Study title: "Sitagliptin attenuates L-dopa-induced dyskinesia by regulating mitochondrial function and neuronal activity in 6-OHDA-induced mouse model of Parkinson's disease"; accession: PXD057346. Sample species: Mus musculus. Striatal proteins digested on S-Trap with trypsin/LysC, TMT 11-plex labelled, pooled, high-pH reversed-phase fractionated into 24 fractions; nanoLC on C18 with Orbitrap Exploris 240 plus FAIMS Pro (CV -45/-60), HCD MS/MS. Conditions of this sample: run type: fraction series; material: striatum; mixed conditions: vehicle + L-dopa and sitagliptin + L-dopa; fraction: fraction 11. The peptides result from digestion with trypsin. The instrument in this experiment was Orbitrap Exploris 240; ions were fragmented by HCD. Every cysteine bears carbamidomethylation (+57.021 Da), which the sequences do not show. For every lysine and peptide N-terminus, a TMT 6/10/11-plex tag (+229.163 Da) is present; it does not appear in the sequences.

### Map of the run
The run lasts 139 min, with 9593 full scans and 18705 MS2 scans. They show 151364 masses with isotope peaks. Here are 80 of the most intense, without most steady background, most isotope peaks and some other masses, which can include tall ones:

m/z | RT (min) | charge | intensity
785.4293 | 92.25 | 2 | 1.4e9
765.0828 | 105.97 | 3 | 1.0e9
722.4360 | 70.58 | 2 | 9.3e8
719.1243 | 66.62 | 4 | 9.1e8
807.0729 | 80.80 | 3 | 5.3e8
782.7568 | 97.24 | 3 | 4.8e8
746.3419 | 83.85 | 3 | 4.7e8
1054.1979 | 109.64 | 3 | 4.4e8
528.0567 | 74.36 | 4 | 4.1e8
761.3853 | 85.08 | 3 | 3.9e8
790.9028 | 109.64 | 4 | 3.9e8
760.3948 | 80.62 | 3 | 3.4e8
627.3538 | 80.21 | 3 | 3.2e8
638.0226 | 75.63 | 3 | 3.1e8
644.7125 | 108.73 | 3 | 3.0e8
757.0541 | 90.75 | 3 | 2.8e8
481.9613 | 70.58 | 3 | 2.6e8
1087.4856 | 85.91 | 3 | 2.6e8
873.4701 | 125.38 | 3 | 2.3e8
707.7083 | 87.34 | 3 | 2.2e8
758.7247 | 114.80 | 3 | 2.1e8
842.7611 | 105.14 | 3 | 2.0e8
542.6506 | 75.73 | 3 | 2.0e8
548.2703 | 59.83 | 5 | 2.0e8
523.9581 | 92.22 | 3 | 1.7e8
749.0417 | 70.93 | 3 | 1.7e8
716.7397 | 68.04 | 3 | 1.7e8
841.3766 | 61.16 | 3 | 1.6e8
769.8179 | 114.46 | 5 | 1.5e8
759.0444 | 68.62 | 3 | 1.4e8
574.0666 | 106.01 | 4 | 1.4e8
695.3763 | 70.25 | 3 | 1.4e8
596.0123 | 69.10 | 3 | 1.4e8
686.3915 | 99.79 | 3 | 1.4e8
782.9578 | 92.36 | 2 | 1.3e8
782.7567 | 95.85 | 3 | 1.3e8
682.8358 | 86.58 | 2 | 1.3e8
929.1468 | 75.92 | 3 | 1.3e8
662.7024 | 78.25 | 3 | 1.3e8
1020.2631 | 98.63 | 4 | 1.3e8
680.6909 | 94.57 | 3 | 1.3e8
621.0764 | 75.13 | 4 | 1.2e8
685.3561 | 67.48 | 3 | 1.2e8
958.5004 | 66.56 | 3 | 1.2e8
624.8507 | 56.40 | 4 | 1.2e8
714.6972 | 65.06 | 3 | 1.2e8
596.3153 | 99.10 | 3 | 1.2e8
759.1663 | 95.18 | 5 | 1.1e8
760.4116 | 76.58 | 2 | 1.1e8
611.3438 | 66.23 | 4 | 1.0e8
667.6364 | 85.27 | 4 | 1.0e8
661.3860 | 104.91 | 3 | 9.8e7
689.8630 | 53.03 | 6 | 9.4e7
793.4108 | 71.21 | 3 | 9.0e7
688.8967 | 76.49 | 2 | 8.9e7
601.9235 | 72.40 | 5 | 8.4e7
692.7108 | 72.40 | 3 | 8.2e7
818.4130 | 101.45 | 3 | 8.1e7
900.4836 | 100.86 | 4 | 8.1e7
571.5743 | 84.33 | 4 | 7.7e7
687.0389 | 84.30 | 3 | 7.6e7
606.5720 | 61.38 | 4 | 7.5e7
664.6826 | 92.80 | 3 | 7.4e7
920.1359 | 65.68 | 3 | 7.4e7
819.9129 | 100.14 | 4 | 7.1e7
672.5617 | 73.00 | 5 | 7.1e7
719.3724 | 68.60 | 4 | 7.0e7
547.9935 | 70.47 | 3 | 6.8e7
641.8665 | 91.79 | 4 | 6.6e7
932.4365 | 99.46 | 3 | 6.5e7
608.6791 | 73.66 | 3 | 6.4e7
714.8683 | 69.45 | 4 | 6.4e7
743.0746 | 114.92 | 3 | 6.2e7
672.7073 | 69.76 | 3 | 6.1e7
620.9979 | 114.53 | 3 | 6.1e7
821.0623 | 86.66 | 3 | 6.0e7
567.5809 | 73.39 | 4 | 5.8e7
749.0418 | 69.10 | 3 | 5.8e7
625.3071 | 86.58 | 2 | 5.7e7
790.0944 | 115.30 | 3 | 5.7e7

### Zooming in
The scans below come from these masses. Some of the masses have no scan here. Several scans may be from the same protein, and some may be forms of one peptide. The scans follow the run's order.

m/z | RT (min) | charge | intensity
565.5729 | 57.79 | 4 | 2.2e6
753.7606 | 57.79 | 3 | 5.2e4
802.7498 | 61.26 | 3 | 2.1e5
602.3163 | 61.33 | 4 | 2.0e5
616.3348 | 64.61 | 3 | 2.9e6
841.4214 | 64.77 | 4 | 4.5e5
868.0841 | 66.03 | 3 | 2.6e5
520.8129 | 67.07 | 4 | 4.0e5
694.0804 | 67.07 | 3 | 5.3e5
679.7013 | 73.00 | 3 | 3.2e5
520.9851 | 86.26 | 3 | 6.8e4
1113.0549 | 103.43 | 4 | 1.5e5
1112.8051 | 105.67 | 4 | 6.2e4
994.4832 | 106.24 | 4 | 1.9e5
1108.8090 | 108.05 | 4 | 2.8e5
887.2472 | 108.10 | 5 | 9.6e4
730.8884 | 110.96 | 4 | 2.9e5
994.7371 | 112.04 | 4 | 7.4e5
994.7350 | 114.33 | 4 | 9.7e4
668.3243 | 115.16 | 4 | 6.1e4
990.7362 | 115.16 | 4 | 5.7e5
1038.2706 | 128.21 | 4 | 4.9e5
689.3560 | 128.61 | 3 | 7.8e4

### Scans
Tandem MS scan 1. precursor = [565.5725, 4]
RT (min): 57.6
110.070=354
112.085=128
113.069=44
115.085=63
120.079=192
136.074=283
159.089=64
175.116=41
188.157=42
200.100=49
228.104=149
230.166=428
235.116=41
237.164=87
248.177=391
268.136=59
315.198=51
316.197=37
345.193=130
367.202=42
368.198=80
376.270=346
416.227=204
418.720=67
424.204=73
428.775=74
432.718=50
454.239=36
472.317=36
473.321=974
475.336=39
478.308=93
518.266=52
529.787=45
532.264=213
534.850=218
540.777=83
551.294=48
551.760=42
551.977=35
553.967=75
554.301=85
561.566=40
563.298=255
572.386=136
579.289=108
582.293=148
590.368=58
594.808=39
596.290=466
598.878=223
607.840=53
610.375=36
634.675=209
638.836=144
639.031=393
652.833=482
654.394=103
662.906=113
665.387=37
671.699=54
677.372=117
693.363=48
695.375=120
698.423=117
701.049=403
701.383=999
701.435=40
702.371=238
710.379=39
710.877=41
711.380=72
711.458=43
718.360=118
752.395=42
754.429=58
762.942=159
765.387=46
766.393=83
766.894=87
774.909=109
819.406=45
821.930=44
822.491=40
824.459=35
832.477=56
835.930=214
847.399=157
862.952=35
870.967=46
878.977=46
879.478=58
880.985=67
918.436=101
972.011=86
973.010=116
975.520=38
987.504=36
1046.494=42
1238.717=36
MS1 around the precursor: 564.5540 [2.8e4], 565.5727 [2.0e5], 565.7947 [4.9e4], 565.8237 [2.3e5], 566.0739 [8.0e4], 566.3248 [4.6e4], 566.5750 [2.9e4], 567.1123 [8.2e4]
Assignments: 376.270 y1 | 473.321 y2 | 237.164 y2++ | 572.386 y3 | 428.775 y5++ | 478.308 y6++ | 534.850 y7++ | 598.878 y8++ | 662.906 y9++ | 698.423 y10++ | 762.942 y11++ | 639.031 y14+++ | 345.193 b1 | 416.227 b2 | 579.289 b3 | 368.198 b4++ | 432.718 b5++ | 532.264 b7++ | 596.290 b8++ | 652.833 b9++ | 702.371 b10++ | 766.393 b11++ | 563.298 b12+++ | 711.458 y4-NH3 | 590.368 y8-NH3++ | 654.394 y9-NH3++ | 754.429 y11-NH3++ | 832.477 y12-NH3++ | 718.360 b4-NH3 | 847.399 b5-NH3 | 424.204 b5-NH3++ | 918.436 b6-NH3 | 1046.494 b7-NH3 | 693.363 b10-H2O++ | 835.930 b12-NH3++ | 551.294 a3 | 200.100 int. AQ | 112.085 immonium R-NH3 | 136.074 immonium Y | 230.166 whole tag | 766.894 b11++ iso1
Proposed peptide: DAYREAQQLVQRVPK (confidence 99%)
Source protein: Beta-adrenergic receptor kinase 1 (Grk2, Q99MK8)

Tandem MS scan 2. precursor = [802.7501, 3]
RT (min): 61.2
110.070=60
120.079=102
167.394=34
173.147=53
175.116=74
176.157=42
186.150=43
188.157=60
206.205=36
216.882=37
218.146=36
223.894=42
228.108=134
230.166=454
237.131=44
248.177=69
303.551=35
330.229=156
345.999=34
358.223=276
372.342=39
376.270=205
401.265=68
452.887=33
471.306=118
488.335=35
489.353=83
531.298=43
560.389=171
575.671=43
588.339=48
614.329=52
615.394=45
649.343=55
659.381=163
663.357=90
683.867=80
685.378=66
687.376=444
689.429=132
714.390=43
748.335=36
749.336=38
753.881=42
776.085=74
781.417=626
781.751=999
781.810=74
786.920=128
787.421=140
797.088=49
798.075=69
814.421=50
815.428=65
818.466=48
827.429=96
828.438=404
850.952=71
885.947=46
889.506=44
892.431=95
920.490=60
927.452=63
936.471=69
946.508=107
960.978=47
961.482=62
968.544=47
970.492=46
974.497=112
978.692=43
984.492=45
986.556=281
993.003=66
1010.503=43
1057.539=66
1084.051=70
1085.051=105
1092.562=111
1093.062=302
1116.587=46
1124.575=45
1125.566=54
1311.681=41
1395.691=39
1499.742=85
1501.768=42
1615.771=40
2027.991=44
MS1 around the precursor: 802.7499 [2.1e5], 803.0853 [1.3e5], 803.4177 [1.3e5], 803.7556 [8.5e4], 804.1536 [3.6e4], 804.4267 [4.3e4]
Assignments: 376.270 y1 | 489.353 y2 | 560.389 y3 | 689.429 y4 | 818.466 y5 | 889.506 y6 | 986.556 y7 | 786.920 y12++ | 358.223 b1 | 471.306 b2 | 687.376 b4 | 968.544 y7-H2O | 827.429 b6-CH4SO | 974.497 b7-CH4SO | 330.229 a1 | 659.381 a4 | 781.417 p-CH4SO+++ | 120.079 immonium F | 230.166 whole tag | 781.751 p-CH4SO+++ iso1 | 787.421 y12++ iso1
Proposed peptide: QLTDM(+15.99)GFPREPAEEALK (confidence 99%)
Source protein: Trinucleotide repeat-containing gene 6C protein (Tnrc6c, Q3UHC0)

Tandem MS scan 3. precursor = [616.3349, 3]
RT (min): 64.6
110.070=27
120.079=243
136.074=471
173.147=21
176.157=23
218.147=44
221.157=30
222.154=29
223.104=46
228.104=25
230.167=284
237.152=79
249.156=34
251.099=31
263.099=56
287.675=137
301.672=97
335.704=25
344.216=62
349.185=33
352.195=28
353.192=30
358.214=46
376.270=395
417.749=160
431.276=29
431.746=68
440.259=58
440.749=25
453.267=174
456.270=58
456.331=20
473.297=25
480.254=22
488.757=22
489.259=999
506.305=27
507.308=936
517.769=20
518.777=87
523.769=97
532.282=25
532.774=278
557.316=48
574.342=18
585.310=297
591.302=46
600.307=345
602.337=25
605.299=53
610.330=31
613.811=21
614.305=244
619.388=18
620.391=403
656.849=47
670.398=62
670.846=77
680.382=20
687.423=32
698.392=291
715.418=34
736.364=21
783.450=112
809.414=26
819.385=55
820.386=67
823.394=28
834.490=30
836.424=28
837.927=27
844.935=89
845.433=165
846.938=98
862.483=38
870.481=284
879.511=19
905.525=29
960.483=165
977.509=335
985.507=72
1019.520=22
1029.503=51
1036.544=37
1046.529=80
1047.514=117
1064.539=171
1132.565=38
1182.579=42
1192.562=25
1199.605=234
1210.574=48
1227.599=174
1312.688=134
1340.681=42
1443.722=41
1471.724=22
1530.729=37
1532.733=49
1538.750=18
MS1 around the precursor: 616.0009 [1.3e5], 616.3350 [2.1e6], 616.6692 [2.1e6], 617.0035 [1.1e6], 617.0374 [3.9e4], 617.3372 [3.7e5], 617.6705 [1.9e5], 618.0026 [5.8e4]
Assignments: 376.270 y1 | 507.308 y2 | 620.391 y3 | 783.450 y4 | 870.481 y5 | 985.507 y6 | 1132.565 y7 | 473.297 b2 | 237.152 b2++ | 602.337 b3 | 301.672 b3++ | 715.418 b4 | 358.214 b4++ | 862.483 b5 | 431.746 b5++ | 977.509 b6 | 489.259 b6++ | 1064.539 b7 | 532.774 b7++ | 1227.599 b8 | 614.305 b8++ | 1340.681 b9 | 670.846 b9++ | 1471.724 b10 | 736.364 b10++ | 456.270 b2-NH3 | 585.310 b3-NH3 | 698.392 b4-NH3 | 960.483 b6-NH3 | 480.254 b6-H2O++ | 1046.529 b7-H2O | 1047.514 b7-NH3 | 523.769 b7-H2O++ | 1210.574 b8-NH3 | 605.299 b8-H2O++ | 574.342 a3 | 687.423 a4 | 834.490 a5 | 1036.544 a7 | 1199.605 a8 | 1312.688 a9 | 1443.722 a10 | 610.330 p-H2O+++ | 223.104 int. SY-CO | 251.099 int. SY | 263.099 int. FD | 120.079 immonium F | 136.074 immonium Y | 230.167 whole tag
Proposed peptide: SREIFDSYIMK (confidence 99%)
Source protein: Beta-adrenergic receptor kinase 1 (Grk2, Q99MK8)

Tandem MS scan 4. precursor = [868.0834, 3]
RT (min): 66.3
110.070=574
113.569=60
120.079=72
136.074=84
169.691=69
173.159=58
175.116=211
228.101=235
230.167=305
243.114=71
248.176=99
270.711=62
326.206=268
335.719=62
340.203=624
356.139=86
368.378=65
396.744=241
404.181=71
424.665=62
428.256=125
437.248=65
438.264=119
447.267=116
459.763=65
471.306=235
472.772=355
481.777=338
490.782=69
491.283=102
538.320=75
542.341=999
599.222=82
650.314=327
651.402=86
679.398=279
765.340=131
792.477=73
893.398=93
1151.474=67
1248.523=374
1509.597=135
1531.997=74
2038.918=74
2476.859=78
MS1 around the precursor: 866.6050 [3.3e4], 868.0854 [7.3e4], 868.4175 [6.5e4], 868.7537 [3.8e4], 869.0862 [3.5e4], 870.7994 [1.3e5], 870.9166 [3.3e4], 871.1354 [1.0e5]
Assignments: 175.116 y1 | 404.181 y3 | 650.314 y5 | 765.340 y6 | 893.398 y7 | 1151.474 y9 | 1248.523 y10 | 1509.597 y12 | 471.306 b3 | 542.341 b4 | 679.398 b5 | 340.203 b5++ | 792.477 b6 | 396.744 b6++ | 447.267 b7++ | 490.782 b8++ | 438.264 b7-H2O++ | 481.777 b8-H2O++ | 538.320 b9-H2O++ | 651.402 a5 | 356.139 int. PEE | 599.222 int. PEEQD | 110.070 immonium H | 120.079 immonium F | 230.167 whole tag
Proposed peptide: ALGAHLTSICTPEEQDFVNDR (confidence 99%)
Source protein: Brevican core protein (Bcan, Q61361)

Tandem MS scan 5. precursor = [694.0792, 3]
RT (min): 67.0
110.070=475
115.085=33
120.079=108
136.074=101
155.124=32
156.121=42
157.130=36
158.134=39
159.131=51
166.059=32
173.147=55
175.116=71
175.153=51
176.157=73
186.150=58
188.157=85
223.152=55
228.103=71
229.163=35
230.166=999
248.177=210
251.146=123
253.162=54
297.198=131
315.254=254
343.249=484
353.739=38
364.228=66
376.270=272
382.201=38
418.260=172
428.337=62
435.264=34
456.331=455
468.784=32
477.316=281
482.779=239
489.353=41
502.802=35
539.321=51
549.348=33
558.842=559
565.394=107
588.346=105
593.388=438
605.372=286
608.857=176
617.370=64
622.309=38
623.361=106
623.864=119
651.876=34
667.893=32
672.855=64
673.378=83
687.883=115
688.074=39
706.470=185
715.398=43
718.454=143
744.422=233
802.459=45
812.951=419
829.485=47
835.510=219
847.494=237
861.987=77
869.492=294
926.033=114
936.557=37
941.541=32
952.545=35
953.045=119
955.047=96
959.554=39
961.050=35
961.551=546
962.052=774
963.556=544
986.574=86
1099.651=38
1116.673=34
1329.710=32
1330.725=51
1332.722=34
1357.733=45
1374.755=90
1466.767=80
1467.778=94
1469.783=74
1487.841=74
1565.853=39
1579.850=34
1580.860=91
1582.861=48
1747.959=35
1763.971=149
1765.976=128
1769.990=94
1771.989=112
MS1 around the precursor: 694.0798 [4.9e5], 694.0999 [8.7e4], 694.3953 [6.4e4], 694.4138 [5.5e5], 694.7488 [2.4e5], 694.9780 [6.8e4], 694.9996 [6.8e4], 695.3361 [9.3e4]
Assignments: 376.270 y1 | 477.316 y2 | 605.372 y3 | 718.454 y4 | 847.494 y5 | 1116.673 y7 | 558.842 y7++ | 623.361 y8++ | 1374.755 y9 | 687.883 y9++ | 1487.841 y10 | 744.422 y10++ | 812.951 y11++ | 869.492 y12++ | 343.249 b1 | 456.331 b2 | 593.388 b3 | 297.198 b3++ | 706.470 b4 | 353.739 b4++ | 835.510 b5 | 418.260 b5++ | 482.779 b6++ | 539.321 b7++ | 617.370 b8++ | 802.459 b11++ | 588.346 y3-NH3 | 829.485 y5-H2O | 986.574 y6-NH3 | 1099.651 y7-NH3 | 1357.733 y9-NH3 | 608.857 b8-NH3++ | 673.378 b9-NH3++ | 315.254 a1 | 428.337 a2 | 565.394 a3 | 688.074 p-H2O+++ | 223.152 int. LH-CO | 251.146 int. LH | 364.228 int. LHI | 110.070 immonium H | 230.166 whole tag | 623.864 y8++ iso1
Proposed peptide: LLHIEELRELQTK (confidence 99%)
Source protein: RNA transcription, translation and transport factor protein (RTRAF, Q9CQE8)

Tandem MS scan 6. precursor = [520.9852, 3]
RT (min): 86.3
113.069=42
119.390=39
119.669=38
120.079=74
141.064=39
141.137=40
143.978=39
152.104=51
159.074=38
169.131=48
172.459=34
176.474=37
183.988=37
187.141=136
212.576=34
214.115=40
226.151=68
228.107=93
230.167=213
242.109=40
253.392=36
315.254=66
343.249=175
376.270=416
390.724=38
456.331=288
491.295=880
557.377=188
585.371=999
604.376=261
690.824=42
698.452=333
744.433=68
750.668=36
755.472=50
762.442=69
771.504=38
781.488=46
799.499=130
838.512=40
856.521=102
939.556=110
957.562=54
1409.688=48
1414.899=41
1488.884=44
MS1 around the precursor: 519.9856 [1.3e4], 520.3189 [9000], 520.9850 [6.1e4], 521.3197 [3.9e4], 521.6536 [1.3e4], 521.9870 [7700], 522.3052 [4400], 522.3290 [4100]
Assignments: 376.270 y1 | 491.295 y2 | 604.376 y3 | 762.442 y5 | 343.249 b1 | 456.331 b2 | 585.371 b3 | 698.452 b4 | 799.499 b5 | 856.521 b6 | 957.562 b7 | 744.433 y5-H2O | 781.488 b5-H2O | 838.512 b6-H2O | 939.556 b7-H2O | 315.254 a1 | 557.377 a3 | 771.504 a5 | 141.064 int. TG-H2O | 159.074 int. TG | 230.167 whole tag
Proposed peptide: LLELTGTIDK (confidence 99%)
Source protein: Translation factor Guf1, mitochondrial (Guf1, Q8C3X4)

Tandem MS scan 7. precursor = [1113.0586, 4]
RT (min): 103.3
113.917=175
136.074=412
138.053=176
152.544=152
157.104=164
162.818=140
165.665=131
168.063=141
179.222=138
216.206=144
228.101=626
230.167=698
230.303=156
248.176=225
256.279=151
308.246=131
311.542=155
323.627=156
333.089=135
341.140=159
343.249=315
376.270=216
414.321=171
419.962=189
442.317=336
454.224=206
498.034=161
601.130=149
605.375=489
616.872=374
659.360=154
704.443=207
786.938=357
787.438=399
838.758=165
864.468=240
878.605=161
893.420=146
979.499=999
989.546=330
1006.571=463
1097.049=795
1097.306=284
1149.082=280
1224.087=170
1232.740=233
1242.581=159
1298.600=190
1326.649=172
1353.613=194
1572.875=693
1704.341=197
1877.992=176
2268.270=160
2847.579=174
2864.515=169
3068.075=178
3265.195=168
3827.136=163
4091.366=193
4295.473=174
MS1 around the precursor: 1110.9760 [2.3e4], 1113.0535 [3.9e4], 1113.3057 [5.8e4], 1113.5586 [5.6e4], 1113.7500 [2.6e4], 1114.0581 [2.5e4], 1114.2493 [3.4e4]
Assignments: 376.270 y1 | 1006.571 y6 | 1232.740 y8 | 616.872 y8++ | 1572.875 y11 | 786.938 y11++ | 343.249 b1 | 442.317 b2 | 605.375 b3 | 704.443 b4 | 864.468 b5 | 979.499 b6 | 1097.049 b15++ | 989.546 y6-NH3 | 1298.600 b19-NH3++ | 414.321 a2 | 341.140 int. PQD | 454.224 int. PQDL | 659.360 int. DKW | 136.074 immonium Y | 230.167 whole tag | 787.438 y11++ iso1
Proposed peptide: LVYVCDPVMGDKWNGEGSM(+15.99)YVPQDLLPVYRDK via the M+2 peak (confidence 75%); LVYVCDPVM(+15.99)GDKWNGEGSMYVPQDLLPVYRDK via the M+2 peak (confidence 5%); LVYVCDPVMGDKWN(+0.98)GEGSM(+15.99)YVPQDLLPVYRDK via the M+1 peak (confidence 5%)
Source protein: Pyridoxal kinase (Pdxk, Q8K183)

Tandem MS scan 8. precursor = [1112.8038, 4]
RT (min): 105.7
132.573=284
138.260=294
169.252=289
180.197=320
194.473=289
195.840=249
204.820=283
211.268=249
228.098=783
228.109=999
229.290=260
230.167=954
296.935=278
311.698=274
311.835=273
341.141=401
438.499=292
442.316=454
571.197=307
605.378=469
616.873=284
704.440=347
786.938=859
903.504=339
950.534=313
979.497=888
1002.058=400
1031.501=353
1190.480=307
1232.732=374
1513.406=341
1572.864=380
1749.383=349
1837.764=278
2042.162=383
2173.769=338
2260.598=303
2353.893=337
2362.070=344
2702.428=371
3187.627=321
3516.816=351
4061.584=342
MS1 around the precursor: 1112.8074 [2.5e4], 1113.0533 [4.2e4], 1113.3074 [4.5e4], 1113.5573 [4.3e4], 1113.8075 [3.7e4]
Assignments: 1232.732 y8 | 616.873 y8++ | 1572.864 y11 | 786.938 y11++ | 442.316 b2 | 605.378 b3 | 704.440 b4 | 979.497 b6 | 230.167 whole tag
Proposed peptide: LVYVCDPVM(+15.99)GDKWN(+0.98)GEGSMYVPQDLLPVYRDK (confidence 55%); something else (confidence 45%)
Source protein: Pyridoxal kinase (Pdxk, Q8K183), if the peptide is right

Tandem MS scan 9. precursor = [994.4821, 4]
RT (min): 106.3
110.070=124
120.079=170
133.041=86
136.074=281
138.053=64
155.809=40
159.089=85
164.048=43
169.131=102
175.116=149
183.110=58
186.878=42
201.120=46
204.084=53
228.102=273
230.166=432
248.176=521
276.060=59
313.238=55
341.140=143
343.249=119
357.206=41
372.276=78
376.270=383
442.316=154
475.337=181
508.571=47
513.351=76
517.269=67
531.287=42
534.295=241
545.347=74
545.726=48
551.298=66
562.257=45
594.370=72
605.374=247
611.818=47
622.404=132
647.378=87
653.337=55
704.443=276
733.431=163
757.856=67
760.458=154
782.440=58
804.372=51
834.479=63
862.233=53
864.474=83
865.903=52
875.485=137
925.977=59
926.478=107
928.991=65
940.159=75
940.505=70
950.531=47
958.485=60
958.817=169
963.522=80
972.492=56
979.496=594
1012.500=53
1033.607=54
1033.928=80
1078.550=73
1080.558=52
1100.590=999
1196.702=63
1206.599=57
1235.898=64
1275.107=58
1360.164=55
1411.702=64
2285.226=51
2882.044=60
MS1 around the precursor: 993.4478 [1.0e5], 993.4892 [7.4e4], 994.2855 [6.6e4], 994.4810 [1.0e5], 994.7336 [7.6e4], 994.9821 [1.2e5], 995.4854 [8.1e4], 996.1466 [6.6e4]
Assignments: 175.116 y1 | 534.295 y4 | 647.378 y5 | 760.458 y6 | 875.485 y7 | 1100.590 y9 | 343.249 b1 | 442.316 b2 | 605.374 b3 | 704.443 b4 | 864.474 b5 | 979.496 b6 | 926.478 b12++ | 517.269 y4-NH3 | 341.140 int. PQD | 133.041 immonium C(cam) | 136.074 immonium Y | 159.089 immonium W | 230.166 whole tag
Proposed peptide: LVYVCDPVM(+15.99)GDKWNGEGSMYVPQDLLPVYR (confidence 80%); LVYVCDPVMGDKWNGEGSM(+15.99)YVPQDLLPVYR (confidence 10%)
Positional isomers that this scan does not fully resolve.
Source protein: Pyridoxal kinase (Pdxk, Q8K183)

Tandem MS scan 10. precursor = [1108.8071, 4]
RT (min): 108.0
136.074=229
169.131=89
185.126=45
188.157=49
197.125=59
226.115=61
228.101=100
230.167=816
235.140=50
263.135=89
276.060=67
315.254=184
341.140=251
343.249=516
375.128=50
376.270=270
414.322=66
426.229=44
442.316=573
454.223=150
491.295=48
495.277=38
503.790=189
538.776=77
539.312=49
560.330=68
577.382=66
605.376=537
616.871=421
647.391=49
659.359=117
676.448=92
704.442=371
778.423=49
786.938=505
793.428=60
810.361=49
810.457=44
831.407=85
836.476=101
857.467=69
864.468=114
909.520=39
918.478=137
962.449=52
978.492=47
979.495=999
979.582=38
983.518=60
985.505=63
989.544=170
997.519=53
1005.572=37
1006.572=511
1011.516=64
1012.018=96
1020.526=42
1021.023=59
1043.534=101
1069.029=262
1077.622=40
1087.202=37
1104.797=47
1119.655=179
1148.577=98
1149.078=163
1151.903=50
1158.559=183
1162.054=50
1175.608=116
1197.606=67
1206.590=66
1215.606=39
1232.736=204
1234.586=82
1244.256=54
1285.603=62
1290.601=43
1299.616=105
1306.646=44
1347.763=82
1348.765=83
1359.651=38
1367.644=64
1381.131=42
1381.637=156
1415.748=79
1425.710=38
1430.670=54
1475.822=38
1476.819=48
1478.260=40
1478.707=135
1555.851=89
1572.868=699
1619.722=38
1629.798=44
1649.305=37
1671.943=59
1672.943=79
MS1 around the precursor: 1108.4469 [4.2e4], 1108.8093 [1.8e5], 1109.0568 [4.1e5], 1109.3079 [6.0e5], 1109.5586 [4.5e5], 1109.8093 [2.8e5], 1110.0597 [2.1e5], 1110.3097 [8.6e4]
Assignments: 376.270 y1 | 491.295 y2 | 647.391 y3 | 810.457 y4 | 909.520 y5 | 1006.572 y6 | 503.790 y6++ | 1119.655 y7 | 560.330 y7++ | 1232.736 y8 | 616.871 y8++ | 1347.763 y9 | 1475.822 y10 | 1572.868 y11 | 786.938 y11++ | 1671.943 y12 | 836.476 y12++ | 983.518 y14++ | 1148.577 y18++ | 985.505 y21+++ | 1151.903 y26+++ | 343.249 b1 | 442.316 b2 | 605.376 b3 | 704.442 b4 | 864.468 b5 | 979.495 b6 | 1175.608 b8 | 1306.646 b9 | 1478.707 b11 | 918.478 b12++ | 1011.516 b13++ | 1069.029 b14++ | 1162.054 b16++ | 1381.131 b20++ | 1430.670 b21++ | 793.428 y4-NH3 | 989.544 y6-NH3 | 495.277 y6-NH3++ | 1555.851 y11-NH3 | 778.423 y11-NH3++ | 1290.601 b19-H2O++ | 315.254 a1 | 414.322 a2 | 577.382 a3 | 676.448 a4 | 169.131 int. PV-CO | 197.125 int. PV | 226.115 int. PQ | 235.140 int. VY-CO | 263.135 int. VY | 276.060 int. CD | 341.140 int. PQD | 375.128 int. VCD | 454.223 int. PQDL | 659.359 int. DKW | 857.467 int. PVMGDK | 136.074 immonium Y | 230.167 whole tag | 1012.018 b13++ iso1 | 1149.078 y18++ iso1 | 1348.765 y9 iso1 | 1476.819 y10 iso1 | 1672.943 y12 iso1
Proposed peptide: LVYVCDPVMGDKWN(+0.98)GEGSMYVPQDLLPVYRDK (confidence 98%)
Source protein: Pyridoxal kinase (Pdxk, Q8K183)

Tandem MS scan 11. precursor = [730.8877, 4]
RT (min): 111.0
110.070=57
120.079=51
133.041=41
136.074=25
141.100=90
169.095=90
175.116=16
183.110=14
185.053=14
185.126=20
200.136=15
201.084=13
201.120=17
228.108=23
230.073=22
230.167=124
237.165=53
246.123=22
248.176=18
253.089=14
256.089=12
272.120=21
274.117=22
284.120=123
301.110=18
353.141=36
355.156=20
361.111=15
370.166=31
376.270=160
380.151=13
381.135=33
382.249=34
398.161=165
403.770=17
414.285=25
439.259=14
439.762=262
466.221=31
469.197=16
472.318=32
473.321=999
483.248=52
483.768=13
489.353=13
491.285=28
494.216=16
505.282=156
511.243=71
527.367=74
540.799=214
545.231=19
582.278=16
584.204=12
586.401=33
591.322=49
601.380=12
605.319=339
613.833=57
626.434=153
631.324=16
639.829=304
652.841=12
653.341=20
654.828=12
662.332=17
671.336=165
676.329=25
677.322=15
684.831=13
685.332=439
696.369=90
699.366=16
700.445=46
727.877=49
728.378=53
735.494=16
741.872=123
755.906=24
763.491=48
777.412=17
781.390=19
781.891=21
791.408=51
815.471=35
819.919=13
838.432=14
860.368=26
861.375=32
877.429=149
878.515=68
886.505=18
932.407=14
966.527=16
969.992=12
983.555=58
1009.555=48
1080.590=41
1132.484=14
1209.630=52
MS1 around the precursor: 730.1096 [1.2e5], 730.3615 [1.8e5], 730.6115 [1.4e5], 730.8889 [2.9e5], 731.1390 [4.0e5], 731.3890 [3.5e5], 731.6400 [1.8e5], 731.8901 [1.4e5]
Assignments: 376.270 y1 | 473.321 y2 | 237.165 y2++ | 586.401 y3 | 700.445 y4 | 815.471 y5 | 886.505 y6 | 983.555 y7 | 414.285 b2 | 527.367 b3 | 626.434 b4 | 763.491 b5 | 382.249 b5++ | 878.515 b6 | 439.762 b6++ | 1009.555 b7 | 505.282 b7++ | 1080.590 b8 | 540.799 b8++ | 1209.630 b9 | 605.319 b9++ | 685.332 b10++ | 741.872 b11++ | 791.408 b12++ | 819.919 b13++ | 877.429 b14++ | 966.527 y7-NH3 | 483.768 y7-NH3++ | 676.329 b10-H2O++ | 735.494 a5 | 141.100 int. AP-CO | 169.095 int. AP | 185.126 int. AL | 201.084 int. AE | 230.073 int. DN | 246.123 int. CI-CO | 253.089 int. HD | 272.120 int. VGD | 274.117 int. CI | 284.120 int. PAD | 301.110 int. ADN | 355.156 int. APAD | 361.111 int. AEC | 398.161 int. PADN | 511.243 int. PADNI | 110.070 immonium H | 133.041 immonium C(cam) | 230.167 whole tag
Proposed peptide: LALVHDMAECIVGDIAPADNIPK (confidence 99%)
Source protein: 5'-deoxynucleotidase HDDC2 (Hddc2, Q3SXD3)

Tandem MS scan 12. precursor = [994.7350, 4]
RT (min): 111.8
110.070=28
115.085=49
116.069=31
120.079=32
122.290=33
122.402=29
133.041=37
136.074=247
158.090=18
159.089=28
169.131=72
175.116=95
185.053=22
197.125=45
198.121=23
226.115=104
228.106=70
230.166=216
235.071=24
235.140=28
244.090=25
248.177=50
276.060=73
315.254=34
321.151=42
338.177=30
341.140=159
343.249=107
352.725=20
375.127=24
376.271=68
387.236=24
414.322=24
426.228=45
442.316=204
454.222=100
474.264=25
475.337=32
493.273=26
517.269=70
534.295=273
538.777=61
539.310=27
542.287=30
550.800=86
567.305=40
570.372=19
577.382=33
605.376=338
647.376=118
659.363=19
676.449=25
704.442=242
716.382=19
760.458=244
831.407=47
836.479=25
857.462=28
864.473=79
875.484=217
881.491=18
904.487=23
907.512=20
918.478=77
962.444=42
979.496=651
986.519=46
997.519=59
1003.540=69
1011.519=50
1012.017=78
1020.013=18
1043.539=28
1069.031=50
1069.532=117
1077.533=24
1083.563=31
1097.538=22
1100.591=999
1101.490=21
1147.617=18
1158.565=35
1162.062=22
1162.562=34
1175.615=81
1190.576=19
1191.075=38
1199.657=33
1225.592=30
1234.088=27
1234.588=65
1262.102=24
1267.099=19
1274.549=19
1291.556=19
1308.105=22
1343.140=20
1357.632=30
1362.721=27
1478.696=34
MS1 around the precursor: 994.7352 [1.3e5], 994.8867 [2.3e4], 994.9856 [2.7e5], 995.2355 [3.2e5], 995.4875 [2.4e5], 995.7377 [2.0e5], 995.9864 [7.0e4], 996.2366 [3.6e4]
Against scan 10, this peptide measures about 456.29 Da lighter. Shared peaks include scan 10's b5, b6, b8, b11, b12++, b13++, b14++ and b16++.
Assignments: 175.116 y1 | 338.177 y2 | 534.295 y4 | 647.376 y5 | 760.458 y6 | 875.484 y7 | 1003.540 y8 | 1100.591 y9 | 550.800 y9++ | 1199.657 y10 | 1362.721 y11 | 343.249 b1 | 442.316 b2 | 605.376 b3 | 704.442 b4 | 864.473 b5 | 979.496 b6 | 1175.615 b8 | 1478.696 b11 | 918.478 b12++ | 1011.519 b13++ | 1069.031 b14++ | 1097.538 b15++ | 1162.062 b16++ | 1190.576 b17++ | 1234.088 b18++ | 158.090 y1-NH3 | 321.151 y2-NH3 | 517.269 y4-NH3 | 986.519 y8-NH3 | 493.273 y8-H2O++ | 1083.563 y9-NH3 | 542.287 y9-NH3++ | 315.254 a1 | 414.322 a2 | 577.382 a3 | 676.449 a4 | 836.479 a5 | 1147.617 a8 | 169.131 int. PV-CO | 197.125 int. PV | 198.121 int. PQ-CO | 226.115 int. PQ | 235.071 int. SM(+15.99) | 244.090 int. QD | 276.060 int. CD | 341.140 int. PQD | 375.127 int. VCD | 454.222 int. PQDL | 567.305 int. PQDLL | 659.363 int. DKW | 716.382 int. GDKW | 857.462 int. PVMGDK | 133.041 immonium C(cam) | 136.074 immonium Y | 159.089 immonium W | 230.166 whole tag | 1012.017 b13++ iso1 | 1069.532 b14++ iso1 | 1162.562 b16++ iso1 | 1191.075 b17++ iso1 | 1234.588 b18++ iso1
Proposed peptide: LVYVCDPVMGDKWN(+0.98)GEGSM(+15.99)YVPQDLLPVYR (confidence 98%)
Source protein: Pyridoxal kinase (Pdxk, Q8K183)

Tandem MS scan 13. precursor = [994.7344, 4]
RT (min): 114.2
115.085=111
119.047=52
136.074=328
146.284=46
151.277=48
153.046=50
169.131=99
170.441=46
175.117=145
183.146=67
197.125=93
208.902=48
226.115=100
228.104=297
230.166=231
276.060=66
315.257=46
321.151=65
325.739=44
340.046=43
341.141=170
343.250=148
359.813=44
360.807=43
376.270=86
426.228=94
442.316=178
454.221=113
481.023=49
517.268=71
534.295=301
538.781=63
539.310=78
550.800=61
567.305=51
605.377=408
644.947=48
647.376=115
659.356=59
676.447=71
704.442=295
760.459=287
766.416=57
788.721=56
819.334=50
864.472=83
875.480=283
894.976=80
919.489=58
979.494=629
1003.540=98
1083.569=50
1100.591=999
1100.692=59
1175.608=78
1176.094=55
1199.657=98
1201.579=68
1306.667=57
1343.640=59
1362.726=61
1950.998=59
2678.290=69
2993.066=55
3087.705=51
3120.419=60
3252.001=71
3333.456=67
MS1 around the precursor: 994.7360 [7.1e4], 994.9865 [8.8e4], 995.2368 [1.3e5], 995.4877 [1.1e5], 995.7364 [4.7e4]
The same precursor as scan 12, but 2 min later. Shared peaks include scan 12's y5, y6, y7, y8, y9, y9++, y10 and y11.
Assignments: 175.117 y1 | 534.295 y4 | 647.376 y5 | 760.459 y6 | 875.480 y7 | 1003.540 y8 | 1100.591 y9 | 550.800 y9++ | 1199.657 y10 | 1362.726 y11 | 343.250 b1 | 442.316 b2 | 605.377 b3 | 704.442 b4 | 864.472 b5 | 979.494 b6 | 1175.608 b8 | 321.151 y2-NH3 | 517.268 y4-NH3 | 1083.569 y9-NH3 | 315.257 a1 | 676.447 a4 | 169.131 int. PV-CO | 197.125 int. PV | 226.115 int. PQ | 276.060 int. CD | 341.141 int. PQD | 454.221 int. PQDL | 567.305 int. PQDLL | 659.356 int. DKW | 136.074 immonium Y | 230.166 whole tag
Proposed peptide: LVYVCDPVMGDKWN(+0.98)GEGSM(+15.99)YVPQDLLPVYR (confidence 85%); something else (confidence 15%)
Source protein: Pyridoxal kinase (Pdxk, Q8K183)

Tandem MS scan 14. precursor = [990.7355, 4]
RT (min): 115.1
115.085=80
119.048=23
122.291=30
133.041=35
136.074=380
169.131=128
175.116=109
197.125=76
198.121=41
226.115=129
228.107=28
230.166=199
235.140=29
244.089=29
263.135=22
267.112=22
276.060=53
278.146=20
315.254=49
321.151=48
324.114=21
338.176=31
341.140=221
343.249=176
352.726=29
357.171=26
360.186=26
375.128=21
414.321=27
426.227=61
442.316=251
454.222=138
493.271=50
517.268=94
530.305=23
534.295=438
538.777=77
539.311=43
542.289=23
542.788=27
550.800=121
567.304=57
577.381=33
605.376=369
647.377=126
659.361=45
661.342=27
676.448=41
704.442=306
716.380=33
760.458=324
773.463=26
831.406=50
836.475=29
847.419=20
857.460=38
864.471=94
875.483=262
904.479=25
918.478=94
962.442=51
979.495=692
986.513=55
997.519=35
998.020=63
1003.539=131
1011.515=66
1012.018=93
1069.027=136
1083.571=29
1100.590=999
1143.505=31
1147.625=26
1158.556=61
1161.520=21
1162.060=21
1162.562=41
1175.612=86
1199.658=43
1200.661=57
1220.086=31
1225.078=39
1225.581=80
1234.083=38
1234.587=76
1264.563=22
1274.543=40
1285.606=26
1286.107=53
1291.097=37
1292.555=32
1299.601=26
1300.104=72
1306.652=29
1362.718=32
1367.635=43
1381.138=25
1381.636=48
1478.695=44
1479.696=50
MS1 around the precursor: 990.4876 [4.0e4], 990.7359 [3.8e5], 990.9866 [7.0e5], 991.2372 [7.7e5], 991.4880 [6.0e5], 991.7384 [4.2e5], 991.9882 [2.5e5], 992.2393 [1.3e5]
Relative to scan 13, the neutral mass is about 16.00 Da lighter. The peaks in common include that scan's y5, y6, y7, y8, y9, y9++, y10 and y11.
Assignments: 175.116 y1 | 338.176 y2 | 534.295 y4 | 647.377 y5 | 760.458 y6 | 875.483 y7 | 1003.539 y8 | 1100.590 y9 | 550.800 y9++ | 1199.658 y10 | 1362.718 y11 | 343.249 b1 | 442.316 b2 | 605.376 b3 | 704.442 b4 | 864.471 b5 | 979.495 b6 | 1175.612 b8 | 1306.652 b9 | 1478.695 b11 | 918.478 b12++ | 1011.515 b13++ | 1069.027 b14++ | 1162.060 b16++ | 1234.083 b18++ | 1299.601 b19++ | 1381.138 b20++ | 321.151 y2-NH3 | 517.268 y4-NH3 | 986.513 y8-NH3 | 493.271 y8-H2O++ | 1083.571 y9-NH3 | 542.289 y9-NH3++ | 1225.078 b18-H2O++ | 1225.581 b18-NH3++ | 1291.097 b19-NH3++ | 315.254 a1 | 414.321 a2 | 577.381 a3 | 676.448 a4 | 836.475 a5 | 1147.625 a8 | 169.131 int. PV-CO | 197.125 int. PV | 198.121 int. PQ-CO | 226.115 int. PQ | 235.140 int. VY-CO | 244.089 int. QD | 263.135 int. VY | 276.060 int. CD | 341.140 int. PQD | 357.171 int. QDL | 360.186 int. YVP | 375.128 int. VCD | 454.222 int. PQDL | 530.305 int. GDK | 567.304 int. PQDLL | 659.361 int. DKW | 661.342 int. MGDK | 716.380 int. GDKW | 857.460 int. PVMGDK | 133.041 immonium C(cam) | 136.074 immonium Y | 230.166 whole tag | 542.788 y9-NH3++ iso1 | 1012.018 b13++ iso1 | 1162.562 b16++ iso1 | 1200.661 y10 iso1 | 1234.587 b18++ iso1 | 1300.104 b19++ iso1 | 1381.636 b20++ iso1 | 1479.696 b11 iso1
Proposed peptide: LVYVCDPVMGDKWN(+0.98)GEGSMYVPQDLLPVYR (confidence 98%)
Source protein: Pyridoxal kinase (Pdxk, Q8K183)

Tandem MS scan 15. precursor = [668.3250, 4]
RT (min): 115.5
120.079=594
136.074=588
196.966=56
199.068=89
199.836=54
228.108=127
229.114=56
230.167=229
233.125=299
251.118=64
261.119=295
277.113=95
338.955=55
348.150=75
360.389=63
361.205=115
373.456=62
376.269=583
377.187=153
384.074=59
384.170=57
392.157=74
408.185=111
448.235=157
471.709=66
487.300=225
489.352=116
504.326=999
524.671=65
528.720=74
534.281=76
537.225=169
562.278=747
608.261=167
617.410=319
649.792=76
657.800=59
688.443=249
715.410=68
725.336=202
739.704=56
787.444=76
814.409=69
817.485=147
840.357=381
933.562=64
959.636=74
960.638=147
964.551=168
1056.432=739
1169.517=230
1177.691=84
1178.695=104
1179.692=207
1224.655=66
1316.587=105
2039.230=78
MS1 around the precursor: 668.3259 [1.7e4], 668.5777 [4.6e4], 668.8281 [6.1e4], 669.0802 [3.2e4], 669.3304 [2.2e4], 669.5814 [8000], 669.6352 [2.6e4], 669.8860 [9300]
Assignments: nothing assigned
Proposed peptide: no reliable match

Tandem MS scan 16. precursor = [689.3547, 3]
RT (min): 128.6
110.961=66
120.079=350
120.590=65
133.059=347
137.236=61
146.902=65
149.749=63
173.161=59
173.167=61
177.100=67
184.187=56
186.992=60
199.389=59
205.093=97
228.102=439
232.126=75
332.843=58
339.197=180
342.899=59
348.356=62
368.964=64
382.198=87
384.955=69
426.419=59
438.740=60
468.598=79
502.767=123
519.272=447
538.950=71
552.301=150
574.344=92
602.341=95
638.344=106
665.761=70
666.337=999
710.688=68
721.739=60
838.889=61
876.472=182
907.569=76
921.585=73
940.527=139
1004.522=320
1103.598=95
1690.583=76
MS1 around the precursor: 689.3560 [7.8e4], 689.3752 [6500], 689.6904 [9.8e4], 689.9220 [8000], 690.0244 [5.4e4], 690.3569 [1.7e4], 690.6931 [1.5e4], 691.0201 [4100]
Assignments: 133.059 y1 | 232.126 y2 | 519.272 b3 | 666.337 b4 | 876.472 b6 | 1004.522 b7 | 1103.598 b8 | 602.341 b4-CH4SO | 940.527 b7-CH4SO | 638.344 a4 | 177.100 int. GF-CO | 205.093 int. GF | 339.197 int. PLQ | 120.079 immonium F
Proposed peptide: AAM(+15.99)FPLQVLGFEVDAVN (confidence 90%)
Source protein: Pyridoxal kinase (Pdxk, Q8K183)

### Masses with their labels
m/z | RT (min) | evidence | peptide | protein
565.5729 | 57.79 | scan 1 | DAYREAQQLVQRVPK | Grk2
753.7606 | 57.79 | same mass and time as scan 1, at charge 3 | DAYREAQQLVQRVPK | Grk2
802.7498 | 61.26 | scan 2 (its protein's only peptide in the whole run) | QLTDM(+15.99)GFPREPAEEALK | Tnrc6c (rests on one peptide)
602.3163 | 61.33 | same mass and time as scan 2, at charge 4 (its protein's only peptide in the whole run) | QLTDM(+15.99)GFPREPAEEALK | Tnrc6c (rests on one peptide)
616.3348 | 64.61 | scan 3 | SREIFDSYIMK | Grk2
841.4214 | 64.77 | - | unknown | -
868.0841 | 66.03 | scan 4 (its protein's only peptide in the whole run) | ALGAHLTSICTPEEQDFVNDR | Bcan (rests on one peptide)
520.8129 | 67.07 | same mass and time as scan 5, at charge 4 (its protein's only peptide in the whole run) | LLHIEELRELQTK | RTRAF (rests on one peptide)
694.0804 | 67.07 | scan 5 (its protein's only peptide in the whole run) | LLHIEELRELQTK | RTRAF (rests on one peptide)
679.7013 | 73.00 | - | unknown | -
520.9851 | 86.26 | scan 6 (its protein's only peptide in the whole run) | LLELTGTIDK | Guf1 (rests on one peptide)
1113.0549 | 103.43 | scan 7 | LVYVCDPVMGDKWNGEGSM(+15.99)YVPQDLLPVYRDK via the M+2 peak (modification uncertain) | Pdxk
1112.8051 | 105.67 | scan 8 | LVYVCDPVM(+15.99)GDKWN(+0.98)GEGSMYVPQDLLPVYRDK (uncertain) | Pdxk, if the peptide is right
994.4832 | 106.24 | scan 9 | LVYVCDPVM(+15.99)GDKWNGEGSMYVPQDLLPVYR (site uncertain) | Pdxk
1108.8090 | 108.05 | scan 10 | LVYVCDPVMGDKWN(+0.98)GEGSMYVPQDLLPVYRDK | Pdxk
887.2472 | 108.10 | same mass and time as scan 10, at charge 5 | LVYVCDPVMGDKWN(+0.98)GEGSMYVPQDLLPVYRDK | Pdxk
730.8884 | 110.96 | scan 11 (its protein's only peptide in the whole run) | LALVHDMAECIVGDIAPADNIPK | Hddc2 (rests on one peptide)
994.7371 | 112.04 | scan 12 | LVYVCDPVMGDKWN(+0.98)GEGSM(+15.99)YVPQDLLPVYR | Pdxk
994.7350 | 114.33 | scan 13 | LVYVCDPVMGDKWN(+0.98)GEGSM(+15.99)YVPQDLLPVYR | Pdxk
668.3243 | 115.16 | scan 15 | unknown | -
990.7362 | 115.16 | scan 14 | LVYVCDPVMGDKWN(+0.98)GEGSMYVPQDLLPVYR | Pdxk
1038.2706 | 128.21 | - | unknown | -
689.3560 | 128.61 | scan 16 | AAM(+15.99)FPLQVLGFEVDAVN | Pdxk

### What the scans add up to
- Scans 1 and 3: 2 peptides of Beta-adrenergic receptor kinase 1 (Grk2, Q99MK8). These scans cover residues 105-115 and 649-663 of its 689 residues.
- Scans 7, 9, 10, 12, 13, 14 and 16: 3 peptides of Pyridoxal kinase (Pdxk, Q8K183). These scans cover residues 23-39 and 108-139 of its 312 residues. Scan 8 may belong here too.